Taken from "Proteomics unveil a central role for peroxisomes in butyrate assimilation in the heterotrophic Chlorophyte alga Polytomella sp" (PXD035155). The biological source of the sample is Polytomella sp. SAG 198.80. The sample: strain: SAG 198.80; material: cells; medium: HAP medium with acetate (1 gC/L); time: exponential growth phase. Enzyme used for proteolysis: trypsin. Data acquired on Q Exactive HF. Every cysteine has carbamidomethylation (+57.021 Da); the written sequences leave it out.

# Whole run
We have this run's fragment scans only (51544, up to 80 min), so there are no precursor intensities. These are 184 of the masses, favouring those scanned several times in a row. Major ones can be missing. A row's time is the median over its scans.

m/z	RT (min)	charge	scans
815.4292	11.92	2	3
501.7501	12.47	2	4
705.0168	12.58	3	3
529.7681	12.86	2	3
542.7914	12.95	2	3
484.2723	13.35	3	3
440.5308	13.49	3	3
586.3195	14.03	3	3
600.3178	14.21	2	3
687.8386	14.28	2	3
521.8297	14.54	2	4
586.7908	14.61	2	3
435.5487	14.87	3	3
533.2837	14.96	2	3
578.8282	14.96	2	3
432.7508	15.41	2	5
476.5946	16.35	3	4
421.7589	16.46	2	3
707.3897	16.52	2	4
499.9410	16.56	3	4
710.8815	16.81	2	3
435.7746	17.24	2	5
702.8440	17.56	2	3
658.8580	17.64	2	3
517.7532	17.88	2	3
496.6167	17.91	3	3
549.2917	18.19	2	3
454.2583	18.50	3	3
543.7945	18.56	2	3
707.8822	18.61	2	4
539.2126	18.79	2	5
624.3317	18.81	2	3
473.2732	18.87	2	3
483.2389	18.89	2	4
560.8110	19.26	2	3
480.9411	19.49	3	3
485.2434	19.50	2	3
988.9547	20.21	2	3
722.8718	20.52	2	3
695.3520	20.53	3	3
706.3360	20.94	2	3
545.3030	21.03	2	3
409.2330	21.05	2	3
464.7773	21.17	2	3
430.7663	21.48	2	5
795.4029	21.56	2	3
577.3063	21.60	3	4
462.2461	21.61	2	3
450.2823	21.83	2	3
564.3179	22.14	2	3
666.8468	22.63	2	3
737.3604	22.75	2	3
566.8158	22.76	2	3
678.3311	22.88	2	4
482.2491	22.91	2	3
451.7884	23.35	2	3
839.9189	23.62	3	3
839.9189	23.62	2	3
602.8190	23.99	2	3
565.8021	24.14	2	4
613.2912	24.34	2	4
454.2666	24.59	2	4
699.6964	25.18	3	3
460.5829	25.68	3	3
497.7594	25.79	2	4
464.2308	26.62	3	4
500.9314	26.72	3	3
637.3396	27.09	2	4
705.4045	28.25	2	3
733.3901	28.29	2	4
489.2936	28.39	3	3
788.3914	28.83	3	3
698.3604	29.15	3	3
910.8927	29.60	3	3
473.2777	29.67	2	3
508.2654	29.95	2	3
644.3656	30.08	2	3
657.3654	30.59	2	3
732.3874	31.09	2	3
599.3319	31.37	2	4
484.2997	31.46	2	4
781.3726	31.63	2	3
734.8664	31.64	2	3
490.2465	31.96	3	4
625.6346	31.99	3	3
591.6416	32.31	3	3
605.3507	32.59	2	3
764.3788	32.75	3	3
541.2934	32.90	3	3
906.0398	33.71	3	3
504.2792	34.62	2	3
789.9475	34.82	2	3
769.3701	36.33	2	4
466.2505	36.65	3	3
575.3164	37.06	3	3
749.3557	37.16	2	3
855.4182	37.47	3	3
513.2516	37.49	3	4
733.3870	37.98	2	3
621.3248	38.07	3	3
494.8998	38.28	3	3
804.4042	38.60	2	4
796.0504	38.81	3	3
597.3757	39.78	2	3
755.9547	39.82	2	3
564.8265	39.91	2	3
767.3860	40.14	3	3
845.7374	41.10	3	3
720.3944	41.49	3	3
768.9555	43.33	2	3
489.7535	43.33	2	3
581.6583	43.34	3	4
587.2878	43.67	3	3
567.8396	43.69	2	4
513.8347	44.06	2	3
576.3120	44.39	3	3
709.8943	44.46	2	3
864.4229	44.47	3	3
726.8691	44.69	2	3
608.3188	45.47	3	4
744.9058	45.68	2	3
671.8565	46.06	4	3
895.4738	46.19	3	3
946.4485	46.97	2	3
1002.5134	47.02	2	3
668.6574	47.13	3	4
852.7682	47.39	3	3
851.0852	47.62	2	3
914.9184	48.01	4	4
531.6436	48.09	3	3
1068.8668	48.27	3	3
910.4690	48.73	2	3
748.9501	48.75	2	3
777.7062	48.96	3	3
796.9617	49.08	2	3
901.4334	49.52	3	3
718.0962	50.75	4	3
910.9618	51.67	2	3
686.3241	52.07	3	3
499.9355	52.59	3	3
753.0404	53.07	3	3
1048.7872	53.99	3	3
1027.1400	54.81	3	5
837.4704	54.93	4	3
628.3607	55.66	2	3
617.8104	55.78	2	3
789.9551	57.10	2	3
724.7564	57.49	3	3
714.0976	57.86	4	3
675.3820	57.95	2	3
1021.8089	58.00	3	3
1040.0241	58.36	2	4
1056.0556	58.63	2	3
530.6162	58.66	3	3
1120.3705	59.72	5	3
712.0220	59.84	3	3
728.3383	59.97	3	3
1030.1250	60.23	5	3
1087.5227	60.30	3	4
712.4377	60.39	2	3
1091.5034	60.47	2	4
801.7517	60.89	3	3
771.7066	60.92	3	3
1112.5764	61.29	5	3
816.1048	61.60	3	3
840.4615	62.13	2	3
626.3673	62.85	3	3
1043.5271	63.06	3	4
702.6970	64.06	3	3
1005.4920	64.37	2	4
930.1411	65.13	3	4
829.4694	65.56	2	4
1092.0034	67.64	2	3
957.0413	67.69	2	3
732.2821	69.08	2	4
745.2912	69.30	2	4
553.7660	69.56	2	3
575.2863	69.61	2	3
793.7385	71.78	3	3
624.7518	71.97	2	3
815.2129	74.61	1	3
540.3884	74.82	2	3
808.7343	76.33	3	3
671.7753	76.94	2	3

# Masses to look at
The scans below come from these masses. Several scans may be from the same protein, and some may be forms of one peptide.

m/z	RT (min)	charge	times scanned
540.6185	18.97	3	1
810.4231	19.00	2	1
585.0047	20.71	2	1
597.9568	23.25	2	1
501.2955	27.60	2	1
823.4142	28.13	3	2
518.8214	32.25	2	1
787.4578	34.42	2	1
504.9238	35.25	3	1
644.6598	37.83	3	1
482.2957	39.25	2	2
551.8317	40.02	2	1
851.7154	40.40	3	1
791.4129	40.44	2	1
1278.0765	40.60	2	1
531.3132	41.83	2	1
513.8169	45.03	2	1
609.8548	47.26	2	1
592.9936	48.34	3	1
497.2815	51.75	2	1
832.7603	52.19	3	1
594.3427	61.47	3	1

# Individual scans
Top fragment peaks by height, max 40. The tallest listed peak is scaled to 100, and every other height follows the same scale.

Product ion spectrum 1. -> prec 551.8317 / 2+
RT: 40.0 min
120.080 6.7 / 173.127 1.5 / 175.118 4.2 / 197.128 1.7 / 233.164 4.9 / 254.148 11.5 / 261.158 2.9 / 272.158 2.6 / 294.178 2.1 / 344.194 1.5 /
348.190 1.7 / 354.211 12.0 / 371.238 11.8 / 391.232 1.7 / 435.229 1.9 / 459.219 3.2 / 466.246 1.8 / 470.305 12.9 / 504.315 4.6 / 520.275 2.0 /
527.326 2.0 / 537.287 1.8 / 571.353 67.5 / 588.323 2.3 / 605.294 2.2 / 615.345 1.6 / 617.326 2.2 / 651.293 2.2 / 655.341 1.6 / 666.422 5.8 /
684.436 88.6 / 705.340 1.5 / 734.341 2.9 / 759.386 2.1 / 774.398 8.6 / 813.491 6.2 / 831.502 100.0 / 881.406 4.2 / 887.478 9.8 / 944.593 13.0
Fragment matches: y1 = 175.118; y3 = 371.238; y4 = 470.305; y5 = 571.353; y6 = 684.436; y7 = 831.502; y8 = 944.593; b3 = 272.158; y3-17 = 354.211; y6-18 = 666.422; y7-18 = 813.491; b3-18 = 254.148; b6-18 = 615.345; internal VP = 197.128; internal LF-28 = 233.164; internal LF = 261.158; internal SLF = 348.190; immonium F = 120.080
Interpretation: ASLFLTVPVR
Probability correct: 0.99
Protein: NADP-dependent oxidoreductase domain-containing protein (PPAR00522_LOCUS21660, A0A7S0VKS4, Polytomella parva)

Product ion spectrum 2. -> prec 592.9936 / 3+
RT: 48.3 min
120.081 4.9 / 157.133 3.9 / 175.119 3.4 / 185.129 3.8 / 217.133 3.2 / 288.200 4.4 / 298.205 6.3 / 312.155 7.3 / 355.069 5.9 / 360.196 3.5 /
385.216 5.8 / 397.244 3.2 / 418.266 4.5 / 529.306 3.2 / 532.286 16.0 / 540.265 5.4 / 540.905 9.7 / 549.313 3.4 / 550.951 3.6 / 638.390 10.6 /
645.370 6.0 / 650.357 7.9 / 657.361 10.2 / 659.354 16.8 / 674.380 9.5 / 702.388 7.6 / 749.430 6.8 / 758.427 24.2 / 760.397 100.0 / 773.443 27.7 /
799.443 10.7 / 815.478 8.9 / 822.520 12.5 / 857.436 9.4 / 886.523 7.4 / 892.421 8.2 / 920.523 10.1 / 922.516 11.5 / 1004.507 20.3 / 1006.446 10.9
Fragment matches: y4 = 418.266; y6 = 674.380; y7 = 773.443; y8 = 920.523; b3 = 385.216; b4 = 532.286; b5 = 645.370; b6 = 760.397; b7 = 857.436; b8 = 1004.507; y5-17 = 529.306; y6-17 = 657.361; internal LA-28 = 157.133; internal LA = 185.129; immonium F = 120.081
Interpretation: RLDFLDPFVQQSLAK
Probability correct: 0.99
Protein: Clathrin/coatomer adaptor adaptin-like N-terminal domain-containing protein (PPAR00522_LOCUS12226, A0A7S0YEW2, Polytomella parva)

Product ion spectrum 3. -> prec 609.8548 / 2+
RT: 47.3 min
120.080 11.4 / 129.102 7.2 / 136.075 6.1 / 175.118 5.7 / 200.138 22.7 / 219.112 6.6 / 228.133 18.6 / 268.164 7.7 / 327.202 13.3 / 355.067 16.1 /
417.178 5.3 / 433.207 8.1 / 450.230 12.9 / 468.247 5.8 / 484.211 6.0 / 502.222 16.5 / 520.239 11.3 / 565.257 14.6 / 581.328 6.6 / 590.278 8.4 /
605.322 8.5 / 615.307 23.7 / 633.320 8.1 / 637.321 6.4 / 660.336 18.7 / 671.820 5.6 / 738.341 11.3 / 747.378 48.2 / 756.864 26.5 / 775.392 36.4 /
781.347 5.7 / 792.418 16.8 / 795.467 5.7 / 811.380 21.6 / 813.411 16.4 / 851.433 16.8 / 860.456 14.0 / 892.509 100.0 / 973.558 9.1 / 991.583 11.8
Fragment matches: y7 = 795.467; y8 = 892.509; y9 = 991.583; b2 = 228.133; b3 = 327.202; y1-18 = 129.102; y9-18 = 973.558; a2 = 200.138; internal PSFT = 433.207; internal PSFTS = 520.239; internal PSFTSI = 633.320; immonium F = 120.080
Interpretation: NLVPSFTSILK
Probability correct: 0.90
Protein: Clathrin/coatomer adaptor adaptin-like N-terminal domain-containing protein (PPAR00522_LOCUS12226, A0A7S0YEW2, Polytomella parva)

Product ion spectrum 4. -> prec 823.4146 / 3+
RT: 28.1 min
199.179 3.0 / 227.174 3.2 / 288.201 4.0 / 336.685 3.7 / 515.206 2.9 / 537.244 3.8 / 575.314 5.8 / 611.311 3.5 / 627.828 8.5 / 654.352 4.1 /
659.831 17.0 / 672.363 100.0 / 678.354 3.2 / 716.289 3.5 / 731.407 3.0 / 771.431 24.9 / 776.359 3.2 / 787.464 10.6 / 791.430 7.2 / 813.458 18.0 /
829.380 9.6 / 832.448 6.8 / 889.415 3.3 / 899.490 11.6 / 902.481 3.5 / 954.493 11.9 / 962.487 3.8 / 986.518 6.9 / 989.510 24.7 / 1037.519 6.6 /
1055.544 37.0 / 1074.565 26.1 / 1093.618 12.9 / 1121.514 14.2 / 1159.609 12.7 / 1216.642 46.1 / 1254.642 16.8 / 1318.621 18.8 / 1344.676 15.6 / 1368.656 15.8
Fragment matches: y2 = 288.201; y5 = 575.314; y6 = 672.363; y6^2 = 336.685; y7 = 771.431; y8 = 899.490; y9 = 986.518; b2 = 227.174; b7 = 791.430; b8 = 954.493; b9 = 1055.544; y6-18 = 654.352; a2 = 199.179; internal PTDNS = 515.206
Interpretation: LLLNAEHYTPTDNSQVPTGEIR
Probability correct: 0.99
Protein: Aldose 1-epimerase (PPAR00522_LOCUS17706, A0A7S0YNI9, Polytomella parva)

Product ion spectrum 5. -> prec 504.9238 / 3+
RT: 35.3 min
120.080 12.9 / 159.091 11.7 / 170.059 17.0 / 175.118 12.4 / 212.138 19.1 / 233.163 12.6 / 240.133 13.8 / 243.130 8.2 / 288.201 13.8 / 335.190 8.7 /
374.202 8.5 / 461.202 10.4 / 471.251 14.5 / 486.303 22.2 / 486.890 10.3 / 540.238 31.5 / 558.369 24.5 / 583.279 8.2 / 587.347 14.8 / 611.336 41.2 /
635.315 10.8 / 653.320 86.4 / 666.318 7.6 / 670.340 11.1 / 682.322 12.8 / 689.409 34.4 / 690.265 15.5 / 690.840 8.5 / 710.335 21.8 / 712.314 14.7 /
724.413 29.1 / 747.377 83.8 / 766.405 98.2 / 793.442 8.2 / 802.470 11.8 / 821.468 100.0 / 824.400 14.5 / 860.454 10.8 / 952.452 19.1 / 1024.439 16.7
Fragment matches: no ion series assigned
Interpretation: no confident match

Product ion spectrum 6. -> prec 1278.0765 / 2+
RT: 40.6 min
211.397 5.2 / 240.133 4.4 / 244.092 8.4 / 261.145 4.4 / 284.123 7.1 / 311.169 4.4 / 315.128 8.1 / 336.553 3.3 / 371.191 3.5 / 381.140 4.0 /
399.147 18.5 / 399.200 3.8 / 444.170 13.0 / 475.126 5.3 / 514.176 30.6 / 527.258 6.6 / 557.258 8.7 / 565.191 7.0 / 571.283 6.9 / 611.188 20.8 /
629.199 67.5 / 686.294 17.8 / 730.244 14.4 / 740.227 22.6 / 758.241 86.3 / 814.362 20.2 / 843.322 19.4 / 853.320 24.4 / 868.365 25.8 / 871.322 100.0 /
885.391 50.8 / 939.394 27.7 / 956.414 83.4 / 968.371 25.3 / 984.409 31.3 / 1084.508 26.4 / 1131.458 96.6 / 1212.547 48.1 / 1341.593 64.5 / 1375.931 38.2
Fragment matches: y2 = 261.145; y10 = 1131.458; y12 = 1341.593; b2 = 244.092; b3 = 315.128; b4 = 444.170; b5 = 557.258; b6 = 686.294; b7 = 814.362; b8 = 885.391; b9 = 956.414; b10 = 1084.508; b11 = 1212.547; b8-17 = 868.365; b9-17 = 939.394; internal PAD = 284.123; internal LEQ = 371.191; internal PADD = 399.147; internal DDDE = 475.126; internal PADDD = 514.176; internal PADDDD = 629.199
Interpretation: NEAELEQAAQQPLPADDDDELLE via the M+2 peak
Probability correct: 0.99
Protein: GTP-binding nuclear protein (PPAR00522_LOCUS17399, A0A7S0VB02, Polytomella parva)

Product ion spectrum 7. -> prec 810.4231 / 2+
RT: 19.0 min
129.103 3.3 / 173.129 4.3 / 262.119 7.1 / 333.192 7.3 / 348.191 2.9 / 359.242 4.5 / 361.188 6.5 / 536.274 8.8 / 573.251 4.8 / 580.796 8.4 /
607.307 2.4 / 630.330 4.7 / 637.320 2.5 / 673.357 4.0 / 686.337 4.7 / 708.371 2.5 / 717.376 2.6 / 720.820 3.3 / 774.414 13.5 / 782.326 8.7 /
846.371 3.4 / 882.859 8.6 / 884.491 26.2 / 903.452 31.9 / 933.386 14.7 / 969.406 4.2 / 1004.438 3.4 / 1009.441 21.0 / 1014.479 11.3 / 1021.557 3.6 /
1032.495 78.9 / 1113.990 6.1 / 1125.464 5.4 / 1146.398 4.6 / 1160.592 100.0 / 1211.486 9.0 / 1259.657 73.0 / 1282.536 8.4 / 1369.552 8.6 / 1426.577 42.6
Fragment matches: y3 = 359.242; y6 = 673.357; y7 = 774.414; y8 = 903.452; y9 = 1032.495; y10 = 1160.592; y10^2 = 580.796; y11 = 1259.657; y11^2 = 630.330; y13^2 = 708.371; b3 = 262.119; b4 = 361.188; y9-18 = 1014.479; a4 = 333.192
Interpretation: GFGVVKEETAQDLAR
Probability correct: 0.99
Protein: NADP-dependent oxidoreductase domain-containing protein (PPAR00522_LOCUS21660, A0A7S0VKS4, Polytomella parva)

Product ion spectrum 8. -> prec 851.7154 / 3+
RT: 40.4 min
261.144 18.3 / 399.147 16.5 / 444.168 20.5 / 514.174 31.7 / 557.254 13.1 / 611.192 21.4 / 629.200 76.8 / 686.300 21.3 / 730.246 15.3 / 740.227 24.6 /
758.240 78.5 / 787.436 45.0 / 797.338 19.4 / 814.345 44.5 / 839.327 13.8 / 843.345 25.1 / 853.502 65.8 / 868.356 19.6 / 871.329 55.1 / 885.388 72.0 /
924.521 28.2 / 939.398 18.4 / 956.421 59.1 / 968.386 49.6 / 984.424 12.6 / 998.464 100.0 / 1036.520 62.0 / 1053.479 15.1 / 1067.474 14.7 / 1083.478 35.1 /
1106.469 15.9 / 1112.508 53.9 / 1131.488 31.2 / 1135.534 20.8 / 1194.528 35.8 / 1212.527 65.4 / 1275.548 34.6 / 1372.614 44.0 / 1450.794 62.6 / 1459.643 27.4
Fragment matches: y2 = 261.144; y10 = 1131.488; b4 = 444.168; b5 = 557.254; b6 = 686.300; b7 = 814.345; b8 = 885.388; b9 = 956.421; b11 = 1212.527; b7-17 = 797.338; b8-17 = 868.356; b9-17 = 939.398; b10-17 = 1067.474; b11-18 = 1194.528; internal PADD = 399.147; internal PADDD = 514.174; internal PADDDD = 629.200
Interpretation: NEAELEQAAQQPLPADDDDELLE
Probability correct: 0.90
Protein: GTP-binding nuclear protein (PPAR00522_LOCUS17399, A0A7S0VB02, Polytomella parva)

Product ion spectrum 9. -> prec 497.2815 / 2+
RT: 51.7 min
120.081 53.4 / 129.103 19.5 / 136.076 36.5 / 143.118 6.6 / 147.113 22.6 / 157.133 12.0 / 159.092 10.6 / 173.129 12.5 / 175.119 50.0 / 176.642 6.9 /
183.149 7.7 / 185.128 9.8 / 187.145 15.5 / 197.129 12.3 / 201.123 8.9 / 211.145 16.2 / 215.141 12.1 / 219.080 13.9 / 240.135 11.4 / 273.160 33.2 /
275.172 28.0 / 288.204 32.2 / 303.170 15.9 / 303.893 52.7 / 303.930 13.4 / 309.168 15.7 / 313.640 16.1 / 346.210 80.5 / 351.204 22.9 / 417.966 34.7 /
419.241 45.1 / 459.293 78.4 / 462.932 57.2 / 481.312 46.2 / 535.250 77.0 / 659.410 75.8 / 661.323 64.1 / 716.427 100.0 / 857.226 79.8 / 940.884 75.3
Fragment matches: no ion series assigned
Interpretation: unknown
A peptide near this m/z would explain some peaks: TLM(+15.99)ALDLGSLIAGAK/3 at m/z 497.28, with y1 = 147.113; b2 = 215.141; y3 = 275.172; y4 = 346.210; y5 = 459.293; y7 = 659.410; b6 = 661.323; y8 = 716.427

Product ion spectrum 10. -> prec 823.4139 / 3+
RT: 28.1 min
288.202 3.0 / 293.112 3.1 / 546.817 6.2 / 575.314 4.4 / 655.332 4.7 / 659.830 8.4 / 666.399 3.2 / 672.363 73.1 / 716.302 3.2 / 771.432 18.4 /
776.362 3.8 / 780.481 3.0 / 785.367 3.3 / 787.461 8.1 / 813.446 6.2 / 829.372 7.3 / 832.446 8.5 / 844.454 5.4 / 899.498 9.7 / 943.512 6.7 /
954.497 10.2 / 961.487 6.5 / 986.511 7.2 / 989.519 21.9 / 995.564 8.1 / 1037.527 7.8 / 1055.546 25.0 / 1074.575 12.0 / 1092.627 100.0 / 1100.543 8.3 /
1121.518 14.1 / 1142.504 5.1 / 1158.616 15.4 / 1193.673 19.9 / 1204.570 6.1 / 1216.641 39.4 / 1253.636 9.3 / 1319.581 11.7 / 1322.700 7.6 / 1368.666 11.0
Same precursor as scan 4 and at about the same time. The peaks in common include that scan's b8, b9, y2, y5, y6, y7, y8 and y9.
Fragment matches: y2 = 288.202; y5 = 575.314; y6 = 672.363; y7 = 771.432; y8 = 899.498; y9 = 986.511; y10 = 1100.543; y20^2 = 1121.518; b8 = 954.497; b9 = 1055.546; b11 = 1253.636; b12 = 1368.666; b14^2 = 785.367; y6-17 = 655.332; b9-18 = 1037.527; b14-18^2 = 776.362
Interpretation: LLLNAEHYTPTDNSQVPTGEIR
Probability correct: 0.90
Protein: Aldose 1-epimerase (PPAR00522_LOCUS17706, A0A7S0YNI9, Polytomella parva)

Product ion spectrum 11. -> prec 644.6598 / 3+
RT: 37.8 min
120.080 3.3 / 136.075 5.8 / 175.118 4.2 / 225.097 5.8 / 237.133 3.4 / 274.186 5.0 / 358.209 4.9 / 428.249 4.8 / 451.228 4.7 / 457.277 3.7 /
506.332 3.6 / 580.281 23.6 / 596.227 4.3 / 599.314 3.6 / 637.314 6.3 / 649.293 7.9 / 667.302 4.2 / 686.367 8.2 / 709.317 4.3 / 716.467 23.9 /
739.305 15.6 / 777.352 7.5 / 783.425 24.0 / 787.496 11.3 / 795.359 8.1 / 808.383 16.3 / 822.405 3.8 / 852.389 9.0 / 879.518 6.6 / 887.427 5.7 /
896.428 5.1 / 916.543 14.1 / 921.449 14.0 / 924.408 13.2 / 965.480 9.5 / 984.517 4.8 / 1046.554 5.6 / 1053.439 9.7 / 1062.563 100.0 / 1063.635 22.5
Fragment matches: y4 = 506.332; y6 = 716.467; y7 = 879.518; b2 = 237.133; b4 = 451.228; b6 = 667.302; b7 = 795.359; b8 = 924.408; b9 = 1053.439; b6-18 = 649.293; b7-18 = 777.352; internal PIF = 358.209; internal PIFV = 457.277; immonium F = 120.080; immonium Y = 136.075
Interpretation: HVVDESQEEYPIFVLK
Probability correct: 0.99
Protein: Aldose 1-epimerase (PPAR00522_LOCUS17706, A0A7S0YNI9, Polytomella parva)

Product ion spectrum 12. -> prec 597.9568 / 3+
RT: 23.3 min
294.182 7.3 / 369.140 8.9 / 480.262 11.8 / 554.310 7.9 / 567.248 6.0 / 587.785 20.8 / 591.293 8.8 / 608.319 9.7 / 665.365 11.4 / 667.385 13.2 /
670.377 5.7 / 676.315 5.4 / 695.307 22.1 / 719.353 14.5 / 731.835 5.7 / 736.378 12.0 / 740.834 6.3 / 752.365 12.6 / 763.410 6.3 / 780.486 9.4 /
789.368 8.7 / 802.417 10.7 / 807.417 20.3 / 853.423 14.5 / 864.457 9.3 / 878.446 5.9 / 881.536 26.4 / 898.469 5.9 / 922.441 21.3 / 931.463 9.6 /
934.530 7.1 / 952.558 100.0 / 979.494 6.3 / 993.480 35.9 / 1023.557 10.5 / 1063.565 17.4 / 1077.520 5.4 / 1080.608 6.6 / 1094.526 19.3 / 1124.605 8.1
Fragment matches: y5 = 665.365; y6 = 802.417; y7 = 931.463; y8 = 1094.526; y10^2 = 676.315; y11^2 = 740.834; y12^2 = 789.368; y8-17 = 1077.520; y11-18^2 = 731.835; b3-18 = 294.182
Interpretation: LTPEEQYEHDVIYR
Probability correct: 0.99
Protein: Aldose 1-epimerase (PPAR00522_LOCUS17706, A0A7S0YNI9, Polytomella parva)

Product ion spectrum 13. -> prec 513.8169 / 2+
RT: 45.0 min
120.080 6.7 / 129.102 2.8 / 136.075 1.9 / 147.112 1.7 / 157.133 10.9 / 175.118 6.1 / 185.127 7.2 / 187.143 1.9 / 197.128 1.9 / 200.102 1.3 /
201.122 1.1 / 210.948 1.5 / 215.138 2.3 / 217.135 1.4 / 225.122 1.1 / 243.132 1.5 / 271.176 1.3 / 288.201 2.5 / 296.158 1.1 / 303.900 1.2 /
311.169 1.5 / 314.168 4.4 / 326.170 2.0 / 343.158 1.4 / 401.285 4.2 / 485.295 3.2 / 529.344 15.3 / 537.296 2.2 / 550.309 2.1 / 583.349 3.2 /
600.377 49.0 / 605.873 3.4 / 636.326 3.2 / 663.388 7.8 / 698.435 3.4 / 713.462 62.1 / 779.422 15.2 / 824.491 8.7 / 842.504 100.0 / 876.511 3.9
Fragment matches: y1 = 175.118; y2 = 288.201; y3 = 401.285; y4 = 529.344; y5 = 600.377; y6 = 713.462; y7 = 842.504; b2 = 185.127; b3 = 314.168; y2-17 = 271.176; y5-17 = 583.349; y7-18 = 824.491; b3-18 = 296.158; a2 = 157.133; internal AQ = 200.102; internal LE-28 = 215.138; internal LE-18 = 225.122; internal LE = 243.132
Interpretation: ALELAQLLR
Probability correct: 0.99
Protein: PX domain-containing protein (PPAR00522_LOCUS14854, A0A7S0V9A4, Polytomella parva)

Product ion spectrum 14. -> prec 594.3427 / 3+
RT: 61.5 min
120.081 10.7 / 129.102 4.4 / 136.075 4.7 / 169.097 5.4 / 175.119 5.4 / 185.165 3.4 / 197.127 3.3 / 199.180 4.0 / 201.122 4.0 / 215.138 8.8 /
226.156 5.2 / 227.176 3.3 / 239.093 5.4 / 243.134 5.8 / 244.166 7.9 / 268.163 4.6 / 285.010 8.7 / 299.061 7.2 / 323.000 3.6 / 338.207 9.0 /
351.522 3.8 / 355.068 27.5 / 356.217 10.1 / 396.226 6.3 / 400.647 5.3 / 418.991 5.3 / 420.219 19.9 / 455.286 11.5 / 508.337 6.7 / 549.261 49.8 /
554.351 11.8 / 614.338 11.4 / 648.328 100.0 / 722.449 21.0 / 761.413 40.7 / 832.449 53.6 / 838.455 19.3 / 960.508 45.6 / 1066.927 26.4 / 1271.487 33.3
Fragment matches: y1 = 175.119; y4 = 420.219; y5 = 549.261; y6 = 648.328; y7 = 761.413; y8 = 832.449; y9 = 960.508; y12^2 = 614.338; b2 = 243.134; b3 = 356.217; b4 = 455.286; b5 = 554.351; b7 = 722.449; b3-18 = 338.207; a2 = 215.138; internal PA = 169.097; internal VP = 197.127; internal LL-28 = 199.180; internal LL = 227.176; internal VPA = 268.163; internal PAVQ = 396.226
Interpretation: ELLVVPAVQAIVESTGR
Probability correct: 0.99
Protein: NADP-dependent oxidoreductase domain-containing protein (PPAR00522_LOCUS21660, A0A7S0VKS4, Polytomella parva)

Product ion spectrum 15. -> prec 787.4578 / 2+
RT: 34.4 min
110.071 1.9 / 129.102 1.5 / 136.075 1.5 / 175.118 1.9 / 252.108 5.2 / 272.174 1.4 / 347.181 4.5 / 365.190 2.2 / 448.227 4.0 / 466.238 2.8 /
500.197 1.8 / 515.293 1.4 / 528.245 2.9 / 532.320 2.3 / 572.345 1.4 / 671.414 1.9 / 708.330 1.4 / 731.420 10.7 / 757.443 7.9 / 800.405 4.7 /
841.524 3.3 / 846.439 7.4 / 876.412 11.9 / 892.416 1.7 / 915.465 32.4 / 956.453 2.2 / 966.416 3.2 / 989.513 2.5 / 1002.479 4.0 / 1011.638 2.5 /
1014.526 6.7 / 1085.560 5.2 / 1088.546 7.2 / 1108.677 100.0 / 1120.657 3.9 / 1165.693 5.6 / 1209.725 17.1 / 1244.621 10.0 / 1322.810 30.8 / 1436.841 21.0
Fragment matches: y1 = 175.118; y5 = 572.345; y6 = 671.414; y8 = 841.524; y10 = 1011.638; y11 = 1108.677; y12 = 1209.725; y13 = 1322.810; y14 = 1436.841; b2 = 252.108; b3 = 365.190; b4 = 466.238; b3-18 = 347.181; b4-18 = 448.227; immonium H = 110.071
Interpretation: HNLTPGLAVVLVGQR
Probability correct: 0.99
Protein: Tetrahydrofolate dehydrogenase/cyclohydrolase (A6XGU7, Polytomella parva)

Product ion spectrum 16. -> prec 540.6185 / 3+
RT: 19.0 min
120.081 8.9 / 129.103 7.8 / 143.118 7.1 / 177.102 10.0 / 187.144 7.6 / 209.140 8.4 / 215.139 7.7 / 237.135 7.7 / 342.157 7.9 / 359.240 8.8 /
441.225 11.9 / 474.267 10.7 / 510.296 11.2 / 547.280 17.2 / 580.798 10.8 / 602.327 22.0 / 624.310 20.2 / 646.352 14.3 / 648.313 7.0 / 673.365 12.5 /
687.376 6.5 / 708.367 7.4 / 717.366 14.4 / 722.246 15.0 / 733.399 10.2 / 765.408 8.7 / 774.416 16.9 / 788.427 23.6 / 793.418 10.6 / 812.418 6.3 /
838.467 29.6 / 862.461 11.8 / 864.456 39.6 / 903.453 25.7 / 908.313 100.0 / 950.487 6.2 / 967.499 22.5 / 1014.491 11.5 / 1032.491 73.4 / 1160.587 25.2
The same neutral mass as scan 7, at another charge and at about the same time. Shared peaks include scan 7's y3, y6, y7, y8, y9, y10, y10^2 and y13^2.
Fragment matches: y3 = 359.240; y4 = 474.267; y5 = 602.327; y6 = 673.365; y7 = 774.416; y8 = 903.453; y9 = 1032.491; y10 = 1160.587; y10^2 = 580.798; y13^2 = 708.367; y9-18 = 1014.491; a2 = 177.102; immonium F = 120.081
Interpretation: GFGVVKEETAQDLAR
Probability correct: 0.99
Protein: NADP-dependent oxidoreductase domain-containing protein (PPAR00522_LOCUS21660, A0A7S0VKS4, Polytomella parva)

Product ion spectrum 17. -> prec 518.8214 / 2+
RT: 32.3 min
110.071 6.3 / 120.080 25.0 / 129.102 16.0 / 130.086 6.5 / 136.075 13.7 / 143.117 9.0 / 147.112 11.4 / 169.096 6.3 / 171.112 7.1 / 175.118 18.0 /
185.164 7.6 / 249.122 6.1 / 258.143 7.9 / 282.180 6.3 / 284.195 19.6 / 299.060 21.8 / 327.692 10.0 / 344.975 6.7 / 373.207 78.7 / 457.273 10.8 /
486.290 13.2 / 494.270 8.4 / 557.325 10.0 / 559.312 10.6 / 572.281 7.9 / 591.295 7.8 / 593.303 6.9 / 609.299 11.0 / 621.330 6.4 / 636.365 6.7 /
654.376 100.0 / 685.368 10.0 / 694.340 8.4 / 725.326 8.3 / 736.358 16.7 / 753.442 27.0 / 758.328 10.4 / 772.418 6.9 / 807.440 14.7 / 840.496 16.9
Fragment matches: y1 = 147.112; y3 = 373.207; y4 = 486.290; y5 = 557.325; y6 = 654.376; y6^2 = 327.692; y7 = 753.442; b2 = 171.112; b3 = 284.195; y1-18 = 129.102; y1-17 = 130.086; y2-18 = 258.143; y6-18 = 636.365; a2 = 143.117; internal PA = 169.096; internal PAL = 282.180
Interpretation: GLIVPALPEK
Probability correct: 0.99
Protein: PX domain-containing protein (PPAR00522_LOCUS14854, A0A7S0V9A4, Polytomella parva)

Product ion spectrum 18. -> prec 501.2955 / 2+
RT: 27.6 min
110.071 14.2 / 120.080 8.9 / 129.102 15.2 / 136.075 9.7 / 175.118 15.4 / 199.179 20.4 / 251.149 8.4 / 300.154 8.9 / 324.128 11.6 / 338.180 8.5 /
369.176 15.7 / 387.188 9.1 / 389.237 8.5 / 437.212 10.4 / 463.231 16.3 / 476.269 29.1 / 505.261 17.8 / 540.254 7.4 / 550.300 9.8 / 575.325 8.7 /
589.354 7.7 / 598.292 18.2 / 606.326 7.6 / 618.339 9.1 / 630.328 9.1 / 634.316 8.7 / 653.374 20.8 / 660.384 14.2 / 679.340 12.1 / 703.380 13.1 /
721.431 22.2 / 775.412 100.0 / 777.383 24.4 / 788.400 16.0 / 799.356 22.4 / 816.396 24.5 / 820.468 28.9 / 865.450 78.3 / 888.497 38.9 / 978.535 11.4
Fragment matches: y3 = 389.237; y4 = 476.269; y5 = 589.354; y6 = 660.384; y7 = 775.412; y8 = 888.497; y1-18 = 129.102; a2 = 199.179; internal LDA = 300.154; internal DAIS = 387.188
Interpretation: ILDAISLEK
Probability correct: 0.99
Protein: Tetrahydrofolate dehydrogenase/cyclohydrolase (A6XGU7, Polytomella parva)

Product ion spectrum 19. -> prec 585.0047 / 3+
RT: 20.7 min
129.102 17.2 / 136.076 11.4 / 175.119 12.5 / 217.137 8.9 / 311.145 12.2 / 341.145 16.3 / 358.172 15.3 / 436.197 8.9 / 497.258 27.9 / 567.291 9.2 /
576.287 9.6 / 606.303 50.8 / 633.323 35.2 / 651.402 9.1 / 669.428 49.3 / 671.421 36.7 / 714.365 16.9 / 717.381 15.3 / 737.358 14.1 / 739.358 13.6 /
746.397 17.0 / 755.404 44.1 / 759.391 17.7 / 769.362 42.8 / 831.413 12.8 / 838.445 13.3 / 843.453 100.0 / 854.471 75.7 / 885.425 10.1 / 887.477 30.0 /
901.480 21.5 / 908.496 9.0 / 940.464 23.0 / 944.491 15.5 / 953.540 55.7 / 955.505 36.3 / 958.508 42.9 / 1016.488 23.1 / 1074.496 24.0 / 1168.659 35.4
Fragment matches: y7 = 633.323; y8 = 746.397; y9 = 843.453; y10 = 944.491; b7 = 669.428; y1-18 = 129.102; y15-18^2 = 717.381
Interpretation: KGILSVAHTPLGGVEGSK via the M+3 peak
Probability correct: 0.90
Protein: NADP-dependent oxidoreductase domain-containing protein (PPAR00522_LOCUS21660, A0A7S0VKS4, Polytomella parva)

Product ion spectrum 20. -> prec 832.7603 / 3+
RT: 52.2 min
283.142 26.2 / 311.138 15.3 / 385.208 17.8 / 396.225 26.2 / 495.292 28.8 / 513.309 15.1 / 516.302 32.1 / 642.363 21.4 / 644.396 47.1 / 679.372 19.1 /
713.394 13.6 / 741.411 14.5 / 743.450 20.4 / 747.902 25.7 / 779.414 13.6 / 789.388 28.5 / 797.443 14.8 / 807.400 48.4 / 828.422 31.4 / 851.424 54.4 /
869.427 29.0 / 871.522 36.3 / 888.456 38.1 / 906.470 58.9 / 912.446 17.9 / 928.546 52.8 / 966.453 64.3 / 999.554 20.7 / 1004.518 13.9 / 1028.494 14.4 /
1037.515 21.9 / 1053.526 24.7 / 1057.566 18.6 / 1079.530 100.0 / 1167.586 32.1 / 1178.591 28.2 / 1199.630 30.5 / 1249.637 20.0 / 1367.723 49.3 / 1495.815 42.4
Fragment matches: y5 = 516.302; y6 = 644.396; y9 = 871.522; y10 = 928.546; b2 = 311.138; b7 = 807.400; b8 = 906.470; b7-18 = 789.388; b8-18 = 888.456; a2 = 283.142; internal PSTV = 385.208; internal PQGL = 396.225; internal PQGLV = 495.292; internal PQGLVF = 642.363
Interpretation: FYTPQGLVFADAEEGGAVKPSTVL
Probability correct: 0.90
Protein: NADP-dependent oxidoreductase domain-containing protein (PPAR00522_LOCUS21660, A0A7S0VKS4, Polytomella parva)

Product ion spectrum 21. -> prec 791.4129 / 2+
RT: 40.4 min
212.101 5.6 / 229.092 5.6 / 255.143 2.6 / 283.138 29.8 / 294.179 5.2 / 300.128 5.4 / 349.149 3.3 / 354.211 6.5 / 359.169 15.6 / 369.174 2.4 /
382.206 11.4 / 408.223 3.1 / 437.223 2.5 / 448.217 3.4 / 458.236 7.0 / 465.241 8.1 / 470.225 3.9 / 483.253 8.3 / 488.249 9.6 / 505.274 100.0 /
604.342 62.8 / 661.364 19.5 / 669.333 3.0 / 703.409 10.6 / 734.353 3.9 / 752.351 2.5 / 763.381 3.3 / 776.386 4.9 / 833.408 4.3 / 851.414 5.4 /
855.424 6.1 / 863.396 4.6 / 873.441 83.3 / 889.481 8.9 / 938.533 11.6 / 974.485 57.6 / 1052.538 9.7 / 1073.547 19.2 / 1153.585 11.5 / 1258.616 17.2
Fragment matches: y2 = 294.179; y3 = 408.223; y4 = 505.274; y5 = 604.342; y6 = 661.364; y7 = 776.386; y8 = 873.441; y8^2 = 437.223; y9 = 974.485; y10 = 1073.547; y4-17 = 488.249; y8-18 = 855.424; y13-18^2 = 669.333; internal PN = 212.101; internal PGQ = 283.138; internal PNF = 359.169; internal PDGV = 369.174; internal PGQV = 382.206; internal VPNF = 458.236; internal PGQVT = 483.253
Interpretation: (+42.01)-ALPGQVTPDGVPNFK
Probability correct: 0.99
Protein: GTP-binding nuclear protein (PPAR00522_LOCUS17399, A0A7S0VB02, Polytomella parva)

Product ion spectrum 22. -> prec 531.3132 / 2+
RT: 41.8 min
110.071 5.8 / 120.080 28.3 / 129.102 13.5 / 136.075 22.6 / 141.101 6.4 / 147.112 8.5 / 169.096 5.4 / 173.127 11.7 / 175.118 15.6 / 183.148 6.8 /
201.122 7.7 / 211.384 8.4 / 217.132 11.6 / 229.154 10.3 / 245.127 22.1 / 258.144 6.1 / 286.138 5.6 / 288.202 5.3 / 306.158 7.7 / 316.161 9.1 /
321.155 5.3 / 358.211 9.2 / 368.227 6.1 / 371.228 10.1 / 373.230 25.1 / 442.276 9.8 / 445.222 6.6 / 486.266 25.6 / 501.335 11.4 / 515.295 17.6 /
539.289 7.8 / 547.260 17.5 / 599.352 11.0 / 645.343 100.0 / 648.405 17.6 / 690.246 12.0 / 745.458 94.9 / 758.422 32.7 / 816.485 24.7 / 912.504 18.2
Fragment matches: y1 = 147.112; y4 = 501.335; y5 = 648.405; y6 = 745.458; y6^2 = 373.230; y7 = 816.485; b2 = 245.127; b3 = 316.161; y1-18 = 129.102; y3-17 = 371.228; a2 = 217.132; internal PFI = 358.211; internal PFIQ = 486.266; internal PFIQI = 599.352; immonium F = 120.080
Interpretation: FPAPFIQIK via the M+1 peak
Probability correct: 0.99
Protein: Clathrin/coatomer adaptor adaptin-like N-terminal domain-containing protein (PPAR00522_LOCUS12226, A0A7S0YEW2, Polytomella parva)

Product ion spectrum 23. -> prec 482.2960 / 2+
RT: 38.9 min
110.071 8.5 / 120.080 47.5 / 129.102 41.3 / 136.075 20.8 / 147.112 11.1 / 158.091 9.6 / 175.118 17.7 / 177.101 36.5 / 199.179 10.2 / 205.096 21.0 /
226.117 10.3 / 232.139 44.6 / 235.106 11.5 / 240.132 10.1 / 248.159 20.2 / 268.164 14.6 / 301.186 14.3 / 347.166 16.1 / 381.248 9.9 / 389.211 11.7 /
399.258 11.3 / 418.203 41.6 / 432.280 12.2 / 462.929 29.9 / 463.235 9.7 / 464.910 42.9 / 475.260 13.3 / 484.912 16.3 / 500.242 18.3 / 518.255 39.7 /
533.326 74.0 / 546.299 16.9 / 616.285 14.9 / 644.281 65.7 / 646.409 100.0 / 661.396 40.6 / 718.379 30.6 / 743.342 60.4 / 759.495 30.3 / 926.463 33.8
Fragment matches: y1 = 147.112; y2 = 248.159; y4 = 432.280; y5 = 533.326; y6 = 646.409; y7 = 759.495; b2 = 205.096; y1-18 = 129.102; a2 = 177.101; internal LITA = 399.258; immonium F = 120.080
Interpretation: GFLITALTK
Probability correct: 0.99
Protein: Clathrin/coatomer adaptor adaptin-like N-terminal domain-containing protein (PPAR00522_LOCUS12226, A0A7S0YEW2, Polytomella parva)

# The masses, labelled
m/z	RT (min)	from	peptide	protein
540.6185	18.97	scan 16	GFGVVKEETAQDLAR	NADP-dependent oxidoreductase domain-containing protein (A0A7S0VKS4)
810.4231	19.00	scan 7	GFGVVKEETAQDLAR	NADP-dependent oxidoreductase domain-containing protein (A0A7S0VKS4)
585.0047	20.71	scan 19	KGILSVAHTPLGGVEGSK via the M+3 peak	NADP-dependent oxidoreductase domain-containing protein (A0A7S0VKS4)
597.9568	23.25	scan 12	LTPEEQYEHDVIYR	Aldose 1-epimerase (A0A7S0YNI9)
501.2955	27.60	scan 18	ILDAISLEK	Tetrahydrofolate dehydrogenase/cyclohydrolase (A6XGU7)
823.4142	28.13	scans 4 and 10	LLLNAEHYTPTDNSQVPTGEIR	Aldose 1-epimerase (A0A7S0YNI9)
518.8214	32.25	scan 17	GLIVPALPEK	PX domain-containing protein (A0A7S0V9A4)
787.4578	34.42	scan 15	HNLTPGLAVVLVGQR	Tetrahydrofolate dehydrogenase/cyclohydrolase (A6XGU7)
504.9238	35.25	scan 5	unknown	-
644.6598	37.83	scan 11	HVVDESQEEYPIFVLK	Aldose 1-epimerase (A0A7S0YNI9)
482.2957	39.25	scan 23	GFLITALTK	Clathrin/coatomer adaptor adaptin-like N-terminal domain-containing protein (A0A7S0YEW2)
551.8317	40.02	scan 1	ASLFLTVPVR	NADP-dependent oxidoreductase domain-containing protein (A0A7S0VKS4)
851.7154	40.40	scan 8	NEAELEQAAQQPLPADDDDELLE	GTP-binding nuclear protein (A0A7S0VB02)
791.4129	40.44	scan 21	(+42.01)-ALPGQVTPDGVPNFK	GTP-binding nuclear protein (A0A7S0VB02)
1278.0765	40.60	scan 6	NEAELEQAAQQPLPADDDDELLE via the M+2 peak	GTP-binding nuclear protein (A0A7S0VB02)
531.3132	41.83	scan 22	FPAPFIQIK via the M+1 peak	Clathrin/coatomer adaptor adaptin-like N-terminal domain-containing protein (A0A7S0YEW2)
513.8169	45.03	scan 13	ALELAQLLR	PX domain-containing protein (A0A7S0V9A4)
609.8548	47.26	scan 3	NLVPSFTSILK	Clathrin/coatomer adaptor adaptin-like N-terminal domain-containing protein (A0A7S0YEW2)
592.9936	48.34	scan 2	RLDFLDPFVQQSLAK	Clathrin/coatomer adaptor adaptin-like N-terminal domain-containing protein (A0A7S0YEW2)
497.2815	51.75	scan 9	unknown	-
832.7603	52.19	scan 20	FYTPQGLVFADAEEGGAVKPSTVL	NADP-dependent oxidoreductase domain-containing protein (A0A7S0VKS4)
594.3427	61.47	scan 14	ELLVVPAVQAIVESTGR	NADP-dependent oxidoreductase domain-containing protein (A0A7S0VKS4)

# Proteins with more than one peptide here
- Scans 1, 7, 14, 16, 19 and 20: 5 peptides of NADP-dependent oxidoreductase domain-containing protein (PPAR00522_LOCUS21660, A0A7S0VKS4, Polytomella parva). These scans cover residues 69-83, 155-164, 291-325 and 406-429 of its 429 residues.
- Scans 2, 3, 22 and 23: 4 peptides of Clathrin/coatomer adaptor adaptin-like N-terminal domain-containing protein (PPAR00522_LOCUS12226, A0A7S0YEW2, Polytomella parva). These scans cover residues 240-250, 266-274, 602-610 and 708-722 of its 819 residues.
- Scans 4, 10, 11 and 12: 3 peptides of Aldose 1-epimerase (PPAR00522_LOCUS17706, A0A7S0YNI9, Polytomella parva). These scans cover residues 35-50, 230-251 and 377-390 of its 397 residues.
- Scans 6, 8 and 21: 2 peptides of GTP-binding nuclear protein (PPAR00522_LOCUS17399, A0A7S0VB02, Polytomella parva). These scans cover residues 2-16 and 201-223 of its 223 residues.
- Scans 13 and 17: 2 peptides of PX domain-containing protein (PPAR00522_LOCUS14854, A0A7S0V9A4, Polytomella parva). These scans cover residues 82-91 and 374-382 of its 407 residues.
- Scans 15 and 18: 2 peptides of Tetrahydrofolate dehydrogenase/cyclohydrolase (A6XGU7, Polytomella parva). These scans cover residues 53-67 and 133-141 of its 316 residues.